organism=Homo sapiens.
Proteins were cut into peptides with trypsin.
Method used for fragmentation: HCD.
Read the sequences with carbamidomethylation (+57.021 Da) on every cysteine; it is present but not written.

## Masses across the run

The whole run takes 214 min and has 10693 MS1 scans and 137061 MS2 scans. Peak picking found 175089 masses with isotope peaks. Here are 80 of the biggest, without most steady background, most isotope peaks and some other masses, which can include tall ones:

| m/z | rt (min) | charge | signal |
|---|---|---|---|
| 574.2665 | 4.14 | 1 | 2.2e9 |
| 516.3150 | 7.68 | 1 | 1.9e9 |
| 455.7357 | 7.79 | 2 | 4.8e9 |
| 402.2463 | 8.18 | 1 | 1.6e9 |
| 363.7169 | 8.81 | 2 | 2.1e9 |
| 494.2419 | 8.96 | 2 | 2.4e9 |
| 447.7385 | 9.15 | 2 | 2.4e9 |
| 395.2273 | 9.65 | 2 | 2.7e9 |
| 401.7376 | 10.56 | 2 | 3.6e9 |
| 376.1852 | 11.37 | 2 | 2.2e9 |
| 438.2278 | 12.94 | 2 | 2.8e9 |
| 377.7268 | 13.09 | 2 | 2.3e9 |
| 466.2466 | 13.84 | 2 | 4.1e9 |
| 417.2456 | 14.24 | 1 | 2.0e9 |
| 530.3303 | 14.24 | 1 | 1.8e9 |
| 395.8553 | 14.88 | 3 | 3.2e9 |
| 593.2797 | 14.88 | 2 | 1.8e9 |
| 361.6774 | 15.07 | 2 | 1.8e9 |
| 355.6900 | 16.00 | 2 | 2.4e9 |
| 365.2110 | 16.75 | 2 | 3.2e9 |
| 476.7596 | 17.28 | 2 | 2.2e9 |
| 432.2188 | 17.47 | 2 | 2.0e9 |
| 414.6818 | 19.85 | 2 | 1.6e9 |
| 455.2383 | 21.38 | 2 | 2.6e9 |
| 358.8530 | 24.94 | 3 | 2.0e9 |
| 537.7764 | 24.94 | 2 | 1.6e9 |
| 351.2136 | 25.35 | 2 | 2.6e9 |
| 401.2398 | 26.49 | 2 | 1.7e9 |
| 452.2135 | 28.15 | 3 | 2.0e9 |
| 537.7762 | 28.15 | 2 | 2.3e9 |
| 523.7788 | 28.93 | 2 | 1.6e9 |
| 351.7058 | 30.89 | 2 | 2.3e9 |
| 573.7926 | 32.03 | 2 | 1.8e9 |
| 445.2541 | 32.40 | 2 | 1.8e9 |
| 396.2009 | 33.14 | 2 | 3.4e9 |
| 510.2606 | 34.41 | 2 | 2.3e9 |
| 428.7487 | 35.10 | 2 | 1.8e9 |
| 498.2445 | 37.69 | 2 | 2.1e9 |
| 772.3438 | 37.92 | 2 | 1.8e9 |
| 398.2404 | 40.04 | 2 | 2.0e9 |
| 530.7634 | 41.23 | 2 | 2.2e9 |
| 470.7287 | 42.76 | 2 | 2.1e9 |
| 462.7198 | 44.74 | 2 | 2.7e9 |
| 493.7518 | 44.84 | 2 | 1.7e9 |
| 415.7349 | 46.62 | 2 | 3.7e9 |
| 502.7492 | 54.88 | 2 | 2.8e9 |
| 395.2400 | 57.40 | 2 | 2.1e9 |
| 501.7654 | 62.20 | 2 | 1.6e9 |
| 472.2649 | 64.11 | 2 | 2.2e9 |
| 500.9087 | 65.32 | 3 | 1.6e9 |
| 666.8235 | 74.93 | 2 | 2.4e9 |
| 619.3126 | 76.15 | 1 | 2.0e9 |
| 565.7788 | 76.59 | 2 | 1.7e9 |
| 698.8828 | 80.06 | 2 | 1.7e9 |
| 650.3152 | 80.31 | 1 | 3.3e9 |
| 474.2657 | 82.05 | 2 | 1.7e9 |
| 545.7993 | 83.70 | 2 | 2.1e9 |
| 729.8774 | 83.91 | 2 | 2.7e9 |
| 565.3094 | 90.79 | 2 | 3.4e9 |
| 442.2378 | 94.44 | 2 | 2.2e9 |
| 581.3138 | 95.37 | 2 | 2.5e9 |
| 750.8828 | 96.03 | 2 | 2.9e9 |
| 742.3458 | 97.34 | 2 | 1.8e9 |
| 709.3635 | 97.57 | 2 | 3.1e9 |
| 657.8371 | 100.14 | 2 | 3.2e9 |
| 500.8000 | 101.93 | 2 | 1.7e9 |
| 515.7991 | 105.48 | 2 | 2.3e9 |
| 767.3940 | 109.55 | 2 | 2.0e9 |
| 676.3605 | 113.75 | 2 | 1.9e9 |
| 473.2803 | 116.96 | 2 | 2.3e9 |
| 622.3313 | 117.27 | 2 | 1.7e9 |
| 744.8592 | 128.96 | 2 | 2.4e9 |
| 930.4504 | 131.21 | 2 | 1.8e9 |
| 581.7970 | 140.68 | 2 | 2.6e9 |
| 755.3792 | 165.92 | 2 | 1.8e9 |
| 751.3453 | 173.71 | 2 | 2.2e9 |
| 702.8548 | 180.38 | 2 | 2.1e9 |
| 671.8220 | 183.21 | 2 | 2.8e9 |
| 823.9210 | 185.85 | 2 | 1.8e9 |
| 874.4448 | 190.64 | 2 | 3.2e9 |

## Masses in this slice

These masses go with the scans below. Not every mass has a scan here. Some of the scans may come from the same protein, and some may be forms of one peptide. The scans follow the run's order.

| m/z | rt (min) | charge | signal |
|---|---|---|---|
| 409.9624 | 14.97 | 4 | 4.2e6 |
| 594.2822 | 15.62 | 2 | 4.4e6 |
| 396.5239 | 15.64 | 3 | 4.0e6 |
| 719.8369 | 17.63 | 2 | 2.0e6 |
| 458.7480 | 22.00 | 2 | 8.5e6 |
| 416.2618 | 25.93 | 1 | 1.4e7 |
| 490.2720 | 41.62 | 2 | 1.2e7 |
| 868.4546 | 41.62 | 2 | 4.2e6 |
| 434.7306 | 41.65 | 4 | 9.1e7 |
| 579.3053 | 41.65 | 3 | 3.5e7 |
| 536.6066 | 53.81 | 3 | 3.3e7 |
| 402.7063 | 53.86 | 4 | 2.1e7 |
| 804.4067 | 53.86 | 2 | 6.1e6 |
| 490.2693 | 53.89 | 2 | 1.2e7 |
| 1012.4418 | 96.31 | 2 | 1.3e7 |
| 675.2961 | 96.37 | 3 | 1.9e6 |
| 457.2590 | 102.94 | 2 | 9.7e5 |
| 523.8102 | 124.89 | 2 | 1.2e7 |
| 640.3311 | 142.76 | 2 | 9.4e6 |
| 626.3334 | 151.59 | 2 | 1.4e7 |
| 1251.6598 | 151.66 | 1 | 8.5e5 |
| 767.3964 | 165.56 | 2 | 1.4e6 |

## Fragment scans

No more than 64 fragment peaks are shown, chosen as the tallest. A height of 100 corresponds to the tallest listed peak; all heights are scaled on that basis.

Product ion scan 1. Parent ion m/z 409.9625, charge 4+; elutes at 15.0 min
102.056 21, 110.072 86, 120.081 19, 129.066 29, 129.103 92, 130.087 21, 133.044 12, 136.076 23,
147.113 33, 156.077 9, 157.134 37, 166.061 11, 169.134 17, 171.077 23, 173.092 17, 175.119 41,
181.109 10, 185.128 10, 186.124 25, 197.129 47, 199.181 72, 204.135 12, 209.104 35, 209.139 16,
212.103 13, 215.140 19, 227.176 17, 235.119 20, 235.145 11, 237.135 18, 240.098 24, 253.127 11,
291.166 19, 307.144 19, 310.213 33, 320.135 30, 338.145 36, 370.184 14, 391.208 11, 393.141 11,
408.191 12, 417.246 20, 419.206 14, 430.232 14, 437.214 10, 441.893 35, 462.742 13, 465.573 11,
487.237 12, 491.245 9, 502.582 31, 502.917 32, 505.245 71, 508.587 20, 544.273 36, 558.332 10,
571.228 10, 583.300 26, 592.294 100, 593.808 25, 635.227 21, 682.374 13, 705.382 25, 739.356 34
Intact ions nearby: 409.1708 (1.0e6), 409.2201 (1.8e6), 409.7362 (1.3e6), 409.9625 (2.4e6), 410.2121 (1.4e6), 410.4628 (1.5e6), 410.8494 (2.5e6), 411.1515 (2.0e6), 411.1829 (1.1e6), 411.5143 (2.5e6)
What it could be:
* IEAHVYGKPHPTCK: confident, 99%
Source protein: Titin (TTN, Q8WZ42)
Fragment assignments: y_1 = 147.113 | y_2 = 307.144 | y_3 = 408.191 | y_4 = 505.245 | y_4^2+ = 253.127 | y_6 = 739.356 | y_6^2+ = 370.184 | y_8^2+ = 462.742 | y_9^2+ = 544.273 | y_10^2+ = 593.808 | y_11^3+ = 441.893 | y_12^3+ = 465.573 | y_13^3+ = 508.587 | y_1-H2O = 129.103 | y_1-NH3 = 130.087 | y_4-H2O = 487.237 | a_2 = 215.140 | int. EAH-H2O = 320.135 | int. EAH = 338.145 | int. EAHV = 437.214 | E immonium = 102.056 | H immonium = 110.072 | C(cam) immonium = 133.044 | Y immonium = 136.076

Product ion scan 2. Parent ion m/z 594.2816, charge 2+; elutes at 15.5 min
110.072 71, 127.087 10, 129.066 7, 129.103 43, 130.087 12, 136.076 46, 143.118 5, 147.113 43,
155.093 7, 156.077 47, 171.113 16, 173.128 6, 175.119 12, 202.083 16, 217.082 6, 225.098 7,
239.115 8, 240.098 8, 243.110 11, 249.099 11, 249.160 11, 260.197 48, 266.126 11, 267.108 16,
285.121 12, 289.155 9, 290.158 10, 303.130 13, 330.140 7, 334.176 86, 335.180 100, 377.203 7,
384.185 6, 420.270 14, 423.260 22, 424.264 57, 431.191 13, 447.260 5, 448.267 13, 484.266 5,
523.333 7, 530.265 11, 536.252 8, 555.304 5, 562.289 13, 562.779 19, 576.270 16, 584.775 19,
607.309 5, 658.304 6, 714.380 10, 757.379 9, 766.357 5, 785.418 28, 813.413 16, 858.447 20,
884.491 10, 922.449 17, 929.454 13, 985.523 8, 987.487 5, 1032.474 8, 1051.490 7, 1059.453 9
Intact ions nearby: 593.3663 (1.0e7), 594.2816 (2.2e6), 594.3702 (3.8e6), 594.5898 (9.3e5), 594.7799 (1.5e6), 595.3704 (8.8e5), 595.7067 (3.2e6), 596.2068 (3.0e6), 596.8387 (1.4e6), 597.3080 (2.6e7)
What it could be:
* KGEDEVVTSSH: probable, 90%
Source protein: Titin (TTN, Q8WZ42)
Fragment assignments: y_1 = 156.077 | y_2 = 243.110 | y_3 = 330.140 | y_4 = 431.191 | y_5 = 530.265 | y_10 = 1059.453 | b_6 = 658.304 | b_7 = 757.379 | b_10 = 1032.474 | y_2-H2O = 225.098 | H immonium = 110.072

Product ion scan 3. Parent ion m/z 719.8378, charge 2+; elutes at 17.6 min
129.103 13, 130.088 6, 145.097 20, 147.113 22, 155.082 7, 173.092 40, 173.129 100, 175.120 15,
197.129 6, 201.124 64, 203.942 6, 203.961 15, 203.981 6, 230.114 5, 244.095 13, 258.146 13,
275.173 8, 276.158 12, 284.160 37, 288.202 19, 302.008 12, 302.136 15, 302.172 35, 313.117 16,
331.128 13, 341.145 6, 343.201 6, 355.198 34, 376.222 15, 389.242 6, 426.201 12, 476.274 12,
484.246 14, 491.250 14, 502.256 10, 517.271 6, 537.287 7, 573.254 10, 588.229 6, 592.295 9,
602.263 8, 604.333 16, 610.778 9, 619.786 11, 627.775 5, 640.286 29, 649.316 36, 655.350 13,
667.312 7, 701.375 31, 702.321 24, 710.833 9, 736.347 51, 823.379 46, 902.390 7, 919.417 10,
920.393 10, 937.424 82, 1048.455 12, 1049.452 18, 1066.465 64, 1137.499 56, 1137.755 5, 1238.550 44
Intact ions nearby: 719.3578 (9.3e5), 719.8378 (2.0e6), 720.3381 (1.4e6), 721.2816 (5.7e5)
What it could be:
* SLTAENSSGTDTQK: confident, 99%
Source protein: Titin (TTN, Q8WZ42)
Fragment assignments: y_1 = 147.113 | y_2 = 275.173 | y_3 = 376.222 | y_4 = 491.250 | y_5 = 592.295 | y_6 = 649.316 | y_7 = 736.347 | y_8 = 823.379 | y_9 = 937.424 | y_10 = 1066.465 | y_11 = 1137.499 | y_12 = 1238.550 | y_12^2+ = 619.786 | b_2 = 201.124 | b_3 = 302.172 | b_5 = 502.256 | y_1-H2O = 129.103 | y_1-NH3 = 130.088 | y_2-NH3 = 258.146 | y_9-H2O = 919.417 | y_9-NH3 = 920.393 | y_10-H2O = 1048.455 | y_10-NH3 = 1049.452 | y_12-H2O^2+ = 610.778 | y_13-H2O^2+ = 667.312 | b_3-H2O = 284.160 | b_4-H2O = 355.198 | b_5-H2O = 484.246 | a_2 = 173.129 | parent-H2O^2+ = 710.833 | int. TA-CO = 145.097 | int. TA-H2O = 155.082 | int. TA = 173.092 | int. TQ = 230.114 | int. EN = 244.095 | int. TAE = 302.136 | int. ENS-H2O = 313.117 | int. ENS = 331.128

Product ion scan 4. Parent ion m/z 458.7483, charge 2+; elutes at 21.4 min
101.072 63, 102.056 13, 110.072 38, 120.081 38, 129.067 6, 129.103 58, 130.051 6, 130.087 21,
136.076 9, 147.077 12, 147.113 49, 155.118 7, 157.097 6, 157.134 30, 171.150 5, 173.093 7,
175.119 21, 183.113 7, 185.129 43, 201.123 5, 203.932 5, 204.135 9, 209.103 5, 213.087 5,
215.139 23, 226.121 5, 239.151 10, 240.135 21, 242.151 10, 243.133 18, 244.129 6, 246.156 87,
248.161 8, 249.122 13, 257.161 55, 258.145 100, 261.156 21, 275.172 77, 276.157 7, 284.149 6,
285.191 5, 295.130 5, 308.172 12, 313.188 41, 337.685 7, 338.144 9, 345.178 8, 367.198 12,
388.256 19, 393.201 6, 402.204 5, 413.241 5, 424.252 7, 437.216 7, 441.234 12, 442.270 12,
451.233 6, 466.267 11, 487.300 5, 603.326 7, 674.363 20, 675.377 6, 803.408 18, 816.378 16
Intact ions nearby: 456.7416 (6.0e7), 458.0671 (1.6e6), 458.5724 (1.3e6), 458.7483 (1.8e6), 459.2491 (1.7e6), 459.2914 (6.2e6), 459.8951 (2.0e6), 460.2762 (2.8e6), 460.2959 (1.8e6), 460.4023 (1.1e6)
What it could be:
* IEAHVYGK: confident, 99%
Source protein: Titin (TTN, Q8WZ42)
Fragment assignments: y_1 = 147.113 | y_2 = 204.135 | y_3 = 367.198 | y_4 = 466.267 | y_5 = 603.326 | y_6 = 674.363 | y_6^2+ = 337.685 | y_7 = 803.408 | y_7^2+ = 402.204 | b_2 = 243.133 | b_4 = 451.233 | b_4^2+ = 226.121 | y_1-H2O = 129.103 | y_1-NH3 = 130.087 | y_7-H2O^2+ = 393.201 | a_2 = 215.139 | int. AHV = 308.172 | int. EAH = 338.144 | int. EAHV = 437.216 | E immonium = 102.056 | H immonium = 110.072 | Y immonium = 136.076

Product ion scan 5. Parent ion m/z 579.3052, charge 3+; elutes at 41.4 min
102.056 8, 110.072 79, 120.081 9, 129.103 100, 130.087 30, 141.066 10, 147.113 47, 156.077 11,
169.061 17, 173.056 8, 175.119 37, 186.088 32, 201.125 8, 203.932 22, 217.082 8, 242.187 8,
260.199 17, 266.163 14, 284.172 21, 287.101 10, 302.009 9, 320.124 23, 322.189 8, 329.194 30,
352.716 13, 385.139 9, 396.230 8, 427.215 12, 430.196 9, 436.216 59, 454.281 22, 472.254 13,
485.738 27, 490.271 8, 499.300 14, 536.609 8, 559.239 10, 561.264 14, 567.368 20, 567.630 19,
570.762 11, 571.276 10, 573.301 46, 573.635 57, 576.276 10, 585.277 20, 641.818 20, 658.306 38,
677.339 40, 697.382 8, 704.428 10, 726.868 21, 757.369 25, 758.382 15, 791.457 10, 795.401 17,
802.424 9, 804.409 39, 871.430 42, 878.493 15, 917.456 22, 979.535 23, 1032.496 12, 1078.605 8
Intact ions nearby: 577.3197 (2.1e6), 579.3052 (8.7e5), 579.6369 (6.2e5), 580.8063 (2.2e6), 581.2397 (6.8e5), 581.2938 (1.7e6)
Relative to scan 2, this peptide measures about 548.35 Da heavier. Shared peaks include scan 2's b_6, b_7 and b_10. Shifted by that mass: that scan's y_1 to 704.428 (y_6 here), y_2 to 791.457 (y_7 here), y_3 to 878.493 (y_8 here), y_4 to 979.535 (y_9 here), y_5 to 1078.605 (y_10 here).
What it could be:
* KGEDEVVTSSHLAVHK: confident, 99%
Source protein: Titin (TTN, Q8WZ42)
Fragment assignments: y_1 = 147.113 | y_2 = 284.172 | y_4 = 454.281 | y_5 = 567.368 | y_6 = 704.428 | y_6^2+ = 352.716 | y_7 = 791.457 | y_7^2+ = 396.230 | y_8 = 878.493 | y_9 = 979.535 | y_9^2+ = 490.271 | y_10 = 1078.605 | y_15^2+ = 804.409 | y_15^3+ = 536.609 | b_4 = 430.196 | b_5 = 559.239 | b_6 = 658.306 | b_7 = 757.369 | b_10 = 1032.496 | b_11^2+ = 585.277 | b_12^2+ = 641.818 | b_13^2+ = 677.339 | b_14^2+ = 726.868 | b_15^2+ = 795.401 | y_1-H2O = 129.103 | y_1-NH3 = 130.087 | y_2-H2O = 266.163 | b_11-H2O^2+ = 576.276 | parent-H2O^3+ = 573.301 | parent-NH3^3+ = 573.635 | int. VT = 201.125 | int. HLA = 322.189 | E immonium = 102.056 | H immonium = 110.072

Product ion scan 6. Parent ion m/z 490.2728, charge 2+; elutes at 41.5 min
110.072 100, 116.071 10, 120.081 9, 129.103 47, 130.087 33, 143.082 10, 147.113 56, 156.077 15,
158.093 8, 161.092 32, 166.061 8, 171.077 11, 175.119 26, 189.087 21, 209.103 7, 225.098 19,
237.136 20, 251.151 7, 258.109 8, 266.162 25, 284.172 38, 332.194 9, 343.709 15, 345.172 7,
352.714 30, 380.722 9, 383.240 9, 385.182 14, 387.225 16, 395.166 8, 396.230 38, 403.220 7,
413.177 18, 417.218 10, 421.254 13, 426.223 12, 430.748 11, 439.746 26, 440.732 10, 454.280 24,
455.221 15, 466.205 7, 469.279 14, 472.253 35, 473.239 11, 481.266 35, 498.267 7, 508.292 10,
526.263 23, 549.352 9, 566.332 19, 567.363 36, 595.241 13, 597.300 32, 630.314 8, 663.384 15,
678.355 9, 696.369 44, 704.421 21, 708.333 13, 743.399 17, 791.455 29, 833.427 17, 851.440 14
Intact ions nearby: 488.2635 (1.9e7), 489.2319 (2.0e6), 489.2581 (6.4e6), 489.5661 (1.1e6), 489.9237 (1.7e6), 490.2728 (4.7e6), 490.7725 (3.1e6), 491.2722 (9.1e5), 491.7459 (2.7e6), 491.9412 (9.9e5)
Against scan 5, the neutral mass is about 756.36 Da lighter. The two peak together, so the shorter may have broken off the longer in the ion source. Shared peaks include that scan's y_1, y_2, y_4, y_5, y_6, y_6^2+, y_7 and y_7^2+. Shifted by that mass, divided by the ion's charge: that scan's b_15^2+ to 417.218 (b_8^2+ here).
What it could be:
* TSSHLAVHK: confident, 99%
Source protein: Titin (TTN, Q8WZ42)
Fragment assignments: y_1 = 147.113 | y_2 = 284.172 | y_3 = 383.240 | y_4 = 454.280 | y_5 = 567.363 | y_6 = 704.421 | y_6^2+ = 352.714 | y_7 = 791.455 | y_7^2+ = 396.230 | y_8^2+ = 439.746 | b_2 = 189.087 | b_4 = 413.177 | b_5 = 526.263 | b_6 = 597.300 | b_7 = 696.369 | b_8 = 833.427 | b_8^2+ = 417.218 | y_1-H2O = 129.103 | y_1-NH3 = 130.087 | y_2-H2O = 266.162 | y_7-H2O^2+ = 387.225 | b_2-H2O = 171.077 | b_3-H2O = 258.109 | b_4-H2O = 395.166 | b_7-H2O = 678.355 | a_2 = 161.092 | a_4 = 385.182 | a_5 = 498.267 | parent-H2O^2+ = 481.266 | int. SH = 225.098 | int. VH = 237.136 | int. HL = 251.151 | int. HLAV = 421.254 | H immonium = 110.072

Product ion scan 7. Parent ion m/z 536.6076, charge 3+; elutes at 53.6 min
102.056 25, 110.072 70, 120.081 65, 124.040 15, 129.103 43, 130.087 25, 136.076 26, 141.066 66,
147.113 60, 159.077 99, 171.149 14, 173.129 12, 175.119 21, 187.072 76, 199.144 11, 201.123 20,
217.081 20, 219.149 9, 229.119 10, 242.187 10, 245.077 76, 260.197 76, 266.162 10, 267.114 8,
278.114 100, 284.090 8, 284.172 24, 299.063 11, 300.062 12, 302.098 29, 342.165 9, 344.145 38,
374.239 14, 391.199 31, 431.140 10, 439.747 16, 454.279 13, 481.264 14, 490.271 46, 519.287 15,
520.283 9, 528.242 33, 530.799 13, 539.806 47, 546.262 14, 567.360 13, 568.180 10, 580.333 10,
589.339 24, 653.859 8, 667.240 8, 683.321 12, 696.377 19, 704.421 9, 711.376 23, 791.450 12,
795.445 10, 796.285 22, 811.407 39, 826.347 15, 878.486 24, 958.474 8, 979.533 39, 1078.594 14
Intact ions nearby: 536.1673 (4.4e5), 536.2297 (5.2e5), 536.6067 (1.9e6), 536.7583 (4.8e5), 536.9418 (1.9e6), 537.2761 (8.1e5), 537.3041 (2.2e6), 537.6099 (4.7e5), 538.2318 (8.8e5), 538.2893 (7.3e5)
Against scan 5, this peptide measures about 128.09 Da lighter. Shared peaks include scan 5's y_4, y_5, y_6, y_7, y_8, y_9, y_9^2+ and y_10. Shifted by that mass: that scan's b_4 to 302.098 (b_3 here), b_5 to 431.140 (b_4 here).
What it could be:
* GEDEVVTSSHLAVHK: confident, 99%
Source protein: Titin (TTN, Q8WZ42)
Fragment assignments: y_1 = 147.113 | y_2 = 284.172 | y_4 = 454.279 | y_5 = 567.360 | y_6 = 704.421 | y_7 = 791.450 | y_8 = 878.486 | y_8^2+ = 439.747 | y_9 = 979.533 | y_9^2+ = 490.271 | y_10 = 1078.594 | y_10^2+ = 539.806 | y_11^2+ = 589.339 | y_12^2+ = 653.859 | y_13^2+ = 711.376 | b_2 = 187.072 | b_3 = 302.098 | b_4 = 431.140 | y_1-H2O = 129.103 | y_1-NH3 = 130.087 | y_2-H2O = 266.162 | y_9-H2O^2+ = 481.264 | y_10-H2O^2+ = 530.799 | y_11-H2O^2+ = 580.333 | b_3-H2O = 284.090 | a_2 = 159.077 | int. VV-CO = 171.149 | int. VT-CO = 173.129 | int. VV = 199.144 | int. VT = 201.123 | int. ED-CO = 217.081 | int. EV = 229.119 | int. ED = 245.077 | int. DEV = 344.145 | E immonium = 102.056 | H immonium = 110.072

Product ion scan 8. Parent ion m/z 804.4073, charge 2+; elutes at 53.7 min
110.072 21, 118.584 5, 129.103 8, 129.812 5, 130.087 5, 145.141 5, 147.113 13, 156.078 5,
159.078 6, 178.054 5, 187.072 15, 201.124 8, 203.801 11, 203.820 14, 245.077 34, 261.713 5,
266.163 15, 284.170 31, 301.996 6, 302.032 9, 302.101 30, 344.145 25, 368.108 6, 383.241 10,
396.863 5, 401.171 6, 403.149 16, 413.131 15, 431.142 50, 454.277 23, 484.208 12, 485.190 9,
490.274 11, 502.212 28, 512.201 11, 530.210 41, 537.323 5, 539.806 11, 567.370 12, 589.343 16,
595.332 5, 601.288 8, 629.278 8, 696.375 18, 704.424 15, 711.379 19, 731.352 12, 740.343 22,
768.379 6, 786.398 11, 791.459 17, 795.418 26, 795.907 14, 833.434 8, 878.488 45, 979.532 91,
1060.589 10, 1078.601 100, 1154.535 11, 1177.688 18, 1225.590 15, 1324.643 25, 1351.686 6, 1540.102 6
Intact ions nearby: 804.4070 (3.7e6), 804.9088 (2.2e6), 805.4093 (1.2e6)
Same neutral mass as scan 7, at another charge and at about the same time. Shared peaks include that scan's y_7, y_8, y_9, y_9^2+, y_10, y_10^2+, y_11^2+ and y_13^2+.
What it could be:
* GEDEVVTSSHLAVHK: confident, 99%
Source protein: Titin (TTN, Q8WZ42)
Fragment assignments: y_1 = 147.113 | y_2 = 284.170 | y_3 = 383.241 | y_4 = 454.277 | y_5 = 567.370 | y_6 = 704.424 | y_7 = 791.459 | y_8 = 878.488 | y_9 = 979.532 | y_9^2+ = 490.274 | y_10 = 1078.601 | y_10^2+ = 539.806 | y_11 = 1177.688 | y_11^2+ = 589.343 | y_13^2+ = 711.379 | b_2 = 187.072 | b_3 = 302.101 | b_4 = 431.142 | b_5 = 530.210 | b_6 = 629.278 | b_11 = 1154.535 | b_12 = 1225.590 | b_13 = 1324.643 | b_14^2+ = 731.352 | y_1-H2O = 129.103 | y_1-NH3 = 130.087 | y_2-H2O = 266.163 | y_10-H2O = 1060.589 | b_4-H2O = 413.131 | b_5-H2O = 512.201 | a_2 = 159.078 | a_4 = 403.149 | a_6 = 601.288 | parent-NH3^2+ = 795.907 | int. VT = 201.124 | int. ED = 245.077 | int. DEV = 344.145 | H immonium = 110.072

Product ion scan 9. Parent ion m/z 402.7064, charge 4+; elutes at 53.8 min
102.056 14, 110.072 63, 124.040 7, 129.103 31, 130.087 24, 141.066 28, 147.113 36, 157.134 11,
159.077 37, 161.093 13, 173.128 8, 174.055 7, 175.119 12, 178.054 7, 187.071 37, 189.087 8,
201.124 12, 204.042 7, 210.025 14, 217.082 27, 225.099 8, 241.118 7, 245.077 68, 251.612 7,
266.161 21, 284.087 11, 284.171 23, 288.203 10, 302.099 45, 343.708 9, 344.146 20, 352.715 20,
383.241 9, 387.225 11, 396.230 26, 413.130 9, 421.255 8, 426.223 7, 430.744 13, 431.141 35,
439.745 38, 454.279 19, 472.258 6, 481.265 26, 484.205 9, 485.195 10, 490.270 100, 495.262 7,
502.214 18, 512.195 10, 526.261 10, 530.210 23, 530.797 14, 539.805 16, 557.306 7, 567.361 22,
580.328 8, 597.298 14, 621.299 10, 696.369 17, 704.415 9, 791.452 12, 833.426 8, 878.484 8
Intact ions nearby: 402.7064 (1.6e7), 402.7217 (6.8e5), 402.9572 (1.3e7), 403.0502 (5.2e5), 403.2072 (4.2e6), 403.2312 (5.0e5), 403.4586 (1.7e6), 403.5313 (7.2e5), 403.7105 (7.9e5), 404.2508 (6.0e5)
The same neutral mass as scan 8, in a different charge state and at about the same time. The peaks in common include that scan's y_3, y_4, y_5, y_6, y_7, y_8, y_9^2+ and y_10^2+.
What it could be:
* GEDEVVTSSHLAVHK: confident, 99%
Source protein: Titin (TTN, Q8WZ42)
Fragment assignments: y_1 = 147.113 | y_2 = 284.171 | y_3 = 383.241 | y_4 = 454.279 | y_5 = 567.361 | y_6 = 704.415 | y_6^2+ = 352.715 | y_7 = 791.452 | y_7^2+ = 396.230 | y_8 = 878.484 | y_8^2+ = 439.745 | y_9^2+ = 490.270 | y_10^2+ = 539.805 | b_2 = 187.071 | b_3 = 302.099 | b_4 = 431.141 | b_5 = 530.210 | y_1-H2O = 129.103 | y_1-NH3 = 130.087 | y_2-H2O = 266.161 | y_7-H2O^2+ = 387.225 | y_8-H2O^2+ = 430.744 | y_9-H2O^2+ = 481.265 | y_10-H2O^2+ = 530.797 | y_11-H2O^2+ = 580.328 | b_3-H2O = 284.087 | b_4-H2O = 413.130 | b_5-H2O = 512.195 | a_2 = 159.077 | a_5 = 502.214 | int. TS-CO = 161.093 | int. VT-CO = 173.128 | int. TS = 189.087 | int. VT = 201.124 | int. ED-CO = 217.082 | int. SH = 225.099 | int. ED = 245.077 | int. DEV = 344.146 | int. HLAV = 421.255 | E immonium = 102.056 | H immonium = 110.072

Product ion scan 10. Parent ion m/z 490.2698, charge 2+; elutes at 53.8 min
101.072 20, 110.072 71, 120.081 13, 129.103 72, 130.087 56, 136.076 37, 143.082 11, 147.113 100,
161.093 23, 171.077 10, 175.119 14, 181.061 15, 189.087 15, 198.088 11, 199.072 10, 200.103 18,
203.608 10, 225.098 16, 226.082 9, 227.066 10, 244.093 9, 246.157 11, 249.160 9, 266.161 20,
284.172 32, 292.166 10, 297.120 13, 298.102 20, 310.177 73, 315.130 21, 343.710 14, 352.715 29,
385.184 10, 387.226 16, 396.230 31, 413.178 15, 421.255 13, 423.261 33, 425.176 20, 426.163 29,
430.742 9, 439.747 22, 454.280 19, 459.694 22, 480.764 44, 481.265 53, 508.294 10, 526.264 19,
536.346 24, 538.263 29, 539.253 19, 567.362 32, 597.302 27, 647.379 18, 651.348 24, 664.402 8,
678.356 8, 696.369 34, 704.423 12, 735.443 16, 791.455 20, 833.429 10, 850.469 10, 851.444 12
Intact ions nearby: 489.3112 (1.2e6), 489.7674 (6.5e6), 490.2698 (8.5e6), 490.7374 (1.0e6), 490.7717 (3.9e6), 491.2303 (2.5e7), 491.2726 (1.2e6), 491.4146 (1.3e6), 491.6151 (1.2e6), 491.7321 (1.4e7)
The same precursor as scan 6, but 12 min later. The peaks in common include scan 6's y_2, y_4, y_5, y_6, y_6^2+, y_7, y_7^2+ and y_8^2+.
What it could be:
* TSSHLAVHK: confident, 99%
Source protein: Titin (TTN, Q8WZ42)
Fragment assignments: y_1 = 147.113 | y_2 = 284.172 | y_4 = 454.280 | y_5 = 567.362 | y_6 = 704.423 | y_6^2+ = 352.715 | y_7 = 791.455 | y_7^2+ = 396.230 | y_8^2+ = 439.747 | b_2 = 189.087 | b_4 = 413.178 | b_5 = 526.264 | b_6 = 597.302 | b_7 = 696.369 | b_8 = 833.429 | y_1-H2O = 129.103 | y_1-NH3 = 130.087 | y_2-H2O = 266.161 | y_7-H2O^2+ = 387.226 | y_8-H2O^2+ = 430.742 | b_2-H2O = 171.077 | b_4-H2O^2+ = 198.088 | b_7-H2O = 678.356 | a_2 = 161.093 | a_4 = 385.184 | parent-H2O^2+ = 481.265 | int. SH = 225.098 | int. HLAV = 421.255 | H immonium = 110.072
Further peaks fit a co-eluting peptide: QDAQILYK (2+), giving b_2 = 244.093 | y_2 = 310.177 | b_3 = 315.130 | y_3 = 423.261 | y_4 = 536.346 | y_5 = 664.402 | y_6 = 735.443 | y_7 = 850.469

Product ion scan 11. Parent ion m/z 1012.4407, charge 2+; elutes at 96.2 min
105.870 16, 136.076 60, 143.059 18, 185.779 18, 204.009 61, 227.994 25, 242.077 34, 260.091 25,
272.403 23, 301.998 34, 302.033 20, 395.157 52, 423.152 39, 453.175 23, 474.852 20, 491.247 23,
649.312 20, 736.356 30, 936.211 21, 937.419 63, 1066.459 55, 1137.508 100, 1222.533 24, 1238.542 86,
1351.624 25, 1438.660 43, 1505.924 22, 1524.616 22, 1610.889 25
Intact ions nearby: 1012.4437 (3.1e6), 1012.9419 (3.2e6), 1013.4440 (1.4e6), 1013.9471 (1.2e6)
Against scan 3, the neutral mass is about 585.21 Da heavier. Recurring here: that scan's y_4, y_6, y_7, y_9, y_10, y_11 and y_12.
What it could be:
* DSGYYSLTAENSSGTDTQK: confident, 99%
Source protein: Titin (TTN, Q8WZ42)
Fragment assignments: y_4 = 491.247 | y_6 = 649.312 | y_7 = 736.356 | y_9 = 937.419 | y_10 = 1066.459 | y_11 = 1137.508 | y_12 = 1238.542 | y_13 = 1351.624 | y_14 = 1438.660 | b_3 = 260.091 | b_4 = 423.152 | b_3-H2O = 242.077 | a_4 = 395.157 | Y immonium = 136.076

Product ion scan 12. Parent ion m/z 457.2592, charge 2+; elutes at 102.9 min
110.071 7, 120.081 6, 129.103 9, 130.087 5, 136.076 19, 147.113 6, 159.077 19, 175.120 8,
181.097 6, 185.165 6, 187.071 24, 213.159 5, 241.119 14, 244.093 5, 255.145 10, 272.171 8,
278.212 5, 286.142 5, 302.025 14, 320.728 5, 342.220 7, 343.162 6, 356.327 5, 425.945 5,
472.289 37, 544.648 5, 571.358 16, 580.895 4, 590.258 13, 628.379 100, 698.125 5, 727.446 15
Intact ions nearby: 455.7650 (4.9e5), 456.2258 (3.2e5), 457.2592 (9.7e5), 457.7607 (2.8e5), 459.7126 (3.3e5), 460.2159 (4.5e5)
What it could be:
* N[Deamidated]AVGVSLPR: confident, 98%
Source protein: Titin (TTN, Q8WZ42)
Fragment assignments: y_1 = 175.120 | y_2 = 272.171 | y_4 = 472.289 | y_5 = 571.358 | y_6 = 628.379 | y_7 = 727.446 | b_2 = 187.071 | b_3 = 286.142 | b_4 = 343.162 | y_2-NH3 = 255.145 | a_2 = 159.077

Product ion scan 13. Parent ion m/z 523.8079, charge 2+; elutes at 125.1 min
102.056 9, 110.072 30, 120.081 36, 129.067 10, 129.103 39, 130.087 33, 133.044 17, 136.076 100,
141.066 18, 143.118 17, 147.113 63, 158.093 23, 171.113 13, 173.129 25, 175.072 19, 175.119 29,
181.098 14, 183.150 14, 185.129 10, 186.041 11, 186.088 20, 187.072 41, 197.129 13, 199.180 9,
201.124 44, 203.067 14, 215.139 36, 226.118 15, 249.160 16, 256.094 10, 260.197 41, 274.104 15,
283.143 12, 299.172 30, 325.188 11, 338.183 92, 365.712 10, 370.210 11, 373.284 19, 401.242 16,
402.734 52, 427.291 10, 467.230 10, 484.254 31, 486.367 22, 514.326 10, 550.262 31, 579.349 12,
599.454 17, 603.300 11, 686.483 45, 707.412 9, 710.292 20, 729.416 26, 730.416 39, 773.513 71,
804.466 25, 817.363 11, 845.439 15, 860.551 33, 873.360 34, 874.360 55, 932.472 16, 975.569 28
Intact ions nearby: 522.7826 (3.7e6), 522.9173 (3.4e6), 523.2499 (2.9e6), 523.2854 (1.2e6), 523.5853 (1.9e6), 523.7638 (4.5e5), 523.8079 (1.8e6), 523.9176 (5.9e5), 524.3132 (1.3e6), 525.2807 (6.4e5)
What it could be:
* ADSSSILIIK: confident, 99%
Source protein: Titin (TTN, Q8WZ42)
Fragment assignments: y_1 = 147.113 | y_2 = 260.197 | y_3 = 373.284 | y_4 = 486.367 | y_5 = 599.454 | y_6 = 686.483 | y_7 = 773.513 | y_8 = 860.551 | y_9 = 975.569 | b_2 = 187.072 | b_3 = 274.104 | y_1-H2O = 129.103 | y_1-NH3 = 130.087 | b_3-H2O = 256.094 | int. SSIL = 401.242 | int. SILI = 427.291

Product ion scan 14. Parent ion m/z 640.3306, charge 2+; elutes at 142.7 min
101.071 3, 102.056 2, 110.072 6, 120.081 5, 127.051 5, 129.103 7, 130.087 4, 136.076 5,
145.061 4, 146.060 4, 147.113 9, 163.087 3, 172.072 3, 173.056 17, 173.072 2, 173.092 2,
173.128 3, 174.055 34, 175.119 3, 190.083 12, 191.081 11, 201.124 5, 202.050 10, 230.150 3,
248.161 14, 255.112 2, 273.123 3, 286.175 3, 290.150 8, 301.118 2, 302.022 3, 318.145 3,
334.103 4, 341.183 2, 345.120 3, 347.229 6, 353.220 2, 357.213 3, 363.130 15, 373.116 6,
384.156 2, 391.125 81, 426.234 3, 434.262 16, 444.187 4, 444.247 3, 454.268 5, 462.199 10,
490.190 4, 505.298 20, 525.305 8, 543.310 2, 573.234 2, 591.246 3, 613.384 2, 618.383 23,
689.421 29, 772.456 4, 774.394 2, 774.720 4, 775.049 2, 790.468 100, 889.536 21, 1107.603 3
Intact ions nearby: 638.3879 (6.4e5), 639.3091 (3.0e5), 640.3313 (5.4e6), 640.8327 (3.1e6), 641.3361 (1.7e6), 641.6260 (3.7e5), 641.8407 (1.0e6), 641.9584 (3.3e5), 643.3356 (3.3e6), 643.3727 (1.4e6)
What it could be:
* GDW[Dioxidation]VTALASVTK: probable, 90%
Source protein: Titin (TTN, Q8WZ42)
Fragment assignments: y_1 = 147.113 | y_2 = 248.161 | y_3 = 347.229 | y_4 = 434.262 | y_5 = 505.298 | y_6 = 618.383 | y_7 = 689.421 | y_8 = 790.468 | y_9 = 889.536 | y_10 = 1107.603 | b_2 = 173.056 | b_3 = 391.125 | b_4 = 490.190 | b_5 = 591.246 | y_1-H2O = 129.103 | y_1-NH3 = 130.087 | y_2-H2O = 230.150 | y_8-H2O = 772.456 | b_3-H2O = 373.116 | b_5-H2O = 573.234 | a_2 = 145.061 | a_3 = 363.130 | a_4 = 462.199 | int. TA = 173.092 | int. VT-CO = 173.128 | int. VT = 201.124 | int. TAL = 286.175 | int. W[Dioxidation]V-CO = 290.150 | int. W[Dioxidation]V = 318.145 | int. DW[Dioxidation] = 334.103 | int. TALA = 357.213

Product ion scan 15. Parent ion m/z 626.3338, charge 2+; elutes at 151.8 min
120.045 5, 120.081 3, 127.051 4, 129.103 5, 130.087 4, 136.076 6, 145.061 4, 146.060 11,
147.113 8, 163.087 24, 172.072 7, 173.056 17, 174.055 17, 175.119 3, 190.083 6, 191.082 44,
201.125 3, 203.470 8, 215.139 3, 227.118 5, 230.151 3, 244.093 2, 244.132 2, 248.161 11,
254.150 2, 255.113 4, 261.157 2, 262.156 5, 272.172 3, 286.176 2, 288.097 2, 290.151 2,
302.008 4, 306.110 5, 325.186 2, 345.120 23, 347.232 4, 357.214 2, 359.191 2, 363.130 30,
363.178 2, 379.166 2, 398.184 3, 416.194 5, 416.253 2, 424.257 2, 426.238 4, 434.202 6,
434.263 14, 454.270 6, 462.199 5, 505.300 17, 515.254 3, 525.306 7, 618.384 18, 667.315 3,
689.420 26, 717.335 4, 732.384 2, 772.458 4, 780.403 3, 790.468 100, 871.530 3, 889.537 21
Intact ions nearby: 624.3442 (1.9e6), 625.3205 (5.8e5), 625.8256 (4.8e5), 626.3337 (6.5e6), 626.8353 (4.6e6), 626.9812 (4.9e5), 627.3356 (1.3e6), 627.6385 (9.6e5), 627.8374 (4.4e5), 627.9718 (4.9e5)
Relative to scan 14, this peptide measures about 27.99 Da lighter. Shared peaks include that scan's y_2, y_3, y_4, y_5, y_6, y_7, y_8 and y_9. Moved by the same mass: scan 14's b_3 to 363.130, b_4 to 462.199.
What it could be:
* GDW[Trp->Kynurenin]VTALASVTK: probable, 90%
Source protein: Titin (TTN, Q8WZ42)
Fragment assignments: y_1 = 147.113 | y_2 = 248.161 | y_3 = 347.232 | y_4 = 434.263 | y_5 = 505.300 | y_6 = 618.384 | y_7 = 689.420 | y_8 = 790.468 | y_9 = 889.537 | b_2 = 173.056 | b_3 = 363.130 | b_4 = 462.199 | y_1-H2O = 129.103 | y_1-NH3 = 130.087 | y_2-H2O = 230.151 | y_4-H2O = 416.253 | y_8-H2O = 772.458 | y_9-H2O = 871.530 | b_3-H2O = 345.120 | a_2 = 145.061 | a_4 = 434.202 | int. VT = 201.125 | int. W[Trp->Kynurenin]V-CO = 262.156 | int. TAL = 286.176 | int. W[Trp->Kynurenin]V = 290.151 | int. DW[Trp->Kynurenin] = 306.110 | int. TALA = 357.214 | int. ASVT = 359.191

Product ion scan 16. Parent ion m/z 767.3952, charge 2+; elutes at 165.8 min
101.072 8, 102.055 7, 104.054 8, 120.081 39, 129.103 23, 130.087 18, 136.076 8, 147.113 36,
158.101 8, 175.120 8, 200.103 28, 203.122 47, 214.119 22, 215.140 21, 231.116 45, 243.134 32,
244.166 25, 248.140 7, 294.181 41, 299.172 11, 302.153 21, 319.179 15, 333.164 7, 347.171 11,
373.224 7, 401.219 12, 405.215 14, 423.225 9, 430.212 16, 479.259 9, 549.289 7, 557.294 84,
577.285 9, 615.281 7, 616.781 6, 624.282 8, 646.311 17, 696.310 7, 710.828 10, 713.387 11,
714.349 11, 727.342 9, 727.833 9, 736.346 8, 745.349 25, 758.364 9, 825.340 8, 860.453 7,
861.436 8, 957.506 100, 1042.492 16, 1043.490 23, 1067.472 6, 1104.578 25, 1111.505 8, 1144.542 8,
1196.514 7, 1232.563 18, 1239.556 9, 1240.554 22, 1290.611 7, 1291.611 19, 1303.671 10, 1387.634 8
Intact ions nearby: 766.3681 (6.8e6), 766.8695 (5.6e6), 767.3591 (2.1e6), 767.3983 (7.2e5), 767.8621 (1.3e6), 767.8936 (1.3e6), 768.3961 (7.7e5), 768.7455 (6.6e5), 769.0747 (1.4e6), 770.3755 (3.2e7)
What it could be:
* MVAQFPFGVPSEPK: confident, 99%
Source protein: Titin (TTN, Q8WZ42)
Fragment assignments: y_1 = 147.113 | y_2 = 244.166 | y_5 = 557.294 | y_7 = 713.387 | y_8 = 860.453 | y_9 = 957.506 | y_9^2+ = 479.259 | y_10 = 1104.578 | y_12 = 1303.671 | b_2 = 231.116 | b_3 = 302.153 | b_4 = 430.212 | b_5 = 577.285 | b_12 = 1290.611 | y_1-H2O = 129.103 | y_1-NH3 = 130.087 | b_11-NH3 = 1144.542 | a_2 = 203.122 | a_5 = 549.289 | int. AQ = 200.103 | int. VAQ = 299.172 | int. AQF = 347.171 | int. PFGV = 401.219 | Q immonium = 101.072 | E immonium = 102.055 | M immonium = 104.054 | F immonium = 120.081

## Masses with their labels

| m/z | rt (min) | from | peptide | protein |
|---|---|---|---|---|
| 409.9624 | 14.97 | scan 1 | IEAHVYGKPHPTCK | TTN |
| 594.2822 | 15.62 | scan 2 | KGEDEVVTSSH | TTN |
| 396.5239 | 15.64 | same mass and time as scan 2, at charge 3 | KGEDEVVTSSH | TTN |
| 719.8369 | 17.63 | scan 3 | SLTAENSSGTDTQK | TTN |
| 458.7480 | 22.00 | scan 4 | IEAHVYGK | TTN |
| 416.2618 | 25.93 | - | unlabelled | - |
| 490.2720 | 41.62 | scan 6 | TSSHLAVHK | TTN |
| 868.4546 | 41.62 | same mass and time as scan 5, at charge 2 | KGEDEVVTSSHLAVHK | TTN |
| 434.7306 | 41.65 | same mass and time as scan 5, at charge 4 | KGEDEVVTSSHLAVHK | TTN |
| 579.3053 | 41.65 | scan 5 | KGEDEVVTSSHLAVHK | TTN |
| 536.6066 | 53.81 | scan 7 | GEDEVVTSSHLAVHK | TTN |
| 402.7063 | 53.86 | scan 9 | GEDEVVTSSHLAVHK | TTN |
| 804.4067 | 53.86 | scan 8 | GEDEVVTSSHLAVHK | TTN |
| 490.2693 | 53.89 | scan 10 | TSSHLAVHK | TTN |
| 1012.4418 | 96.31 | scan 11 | DSGYYSLTAENSSGTDTQK | TTN |
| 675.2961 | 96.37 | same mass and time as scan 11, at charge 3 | DSGYYSLTAENSSGTDTQK | TTN |
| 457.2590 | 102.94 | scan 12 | N[Deamidated]AVGVSLPR | TTN |
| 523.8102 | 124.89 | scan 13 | ADSSSILIIK | TTN |
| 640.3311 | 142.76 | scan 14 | GDW[Dioxidation]VTALASVTK | TTN |
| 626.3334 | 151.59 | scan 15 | GDW[Trp->Kynurenin]VTALASVTK | TTN |
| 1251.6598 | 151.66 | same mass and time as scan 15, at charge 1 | GDW[Trp->Kynurenin]VTALASVTK | TTN |
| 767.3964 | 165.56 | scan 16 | MVAQFPFGVPSEPK | TTN |

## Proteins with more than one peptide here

- Scans 1, 2, 3, 4, 5, 6, 7, 8, 9, 10, 11, 12, 13, 14, 15 and 16: 12 peptides of Titin (TTN, Q8WZ42). These scans cover residues 19804-19812, 19845-19858, 19861-19886, 19892-19910, 19964-19975 and 20010-20023 of its 34350 residues.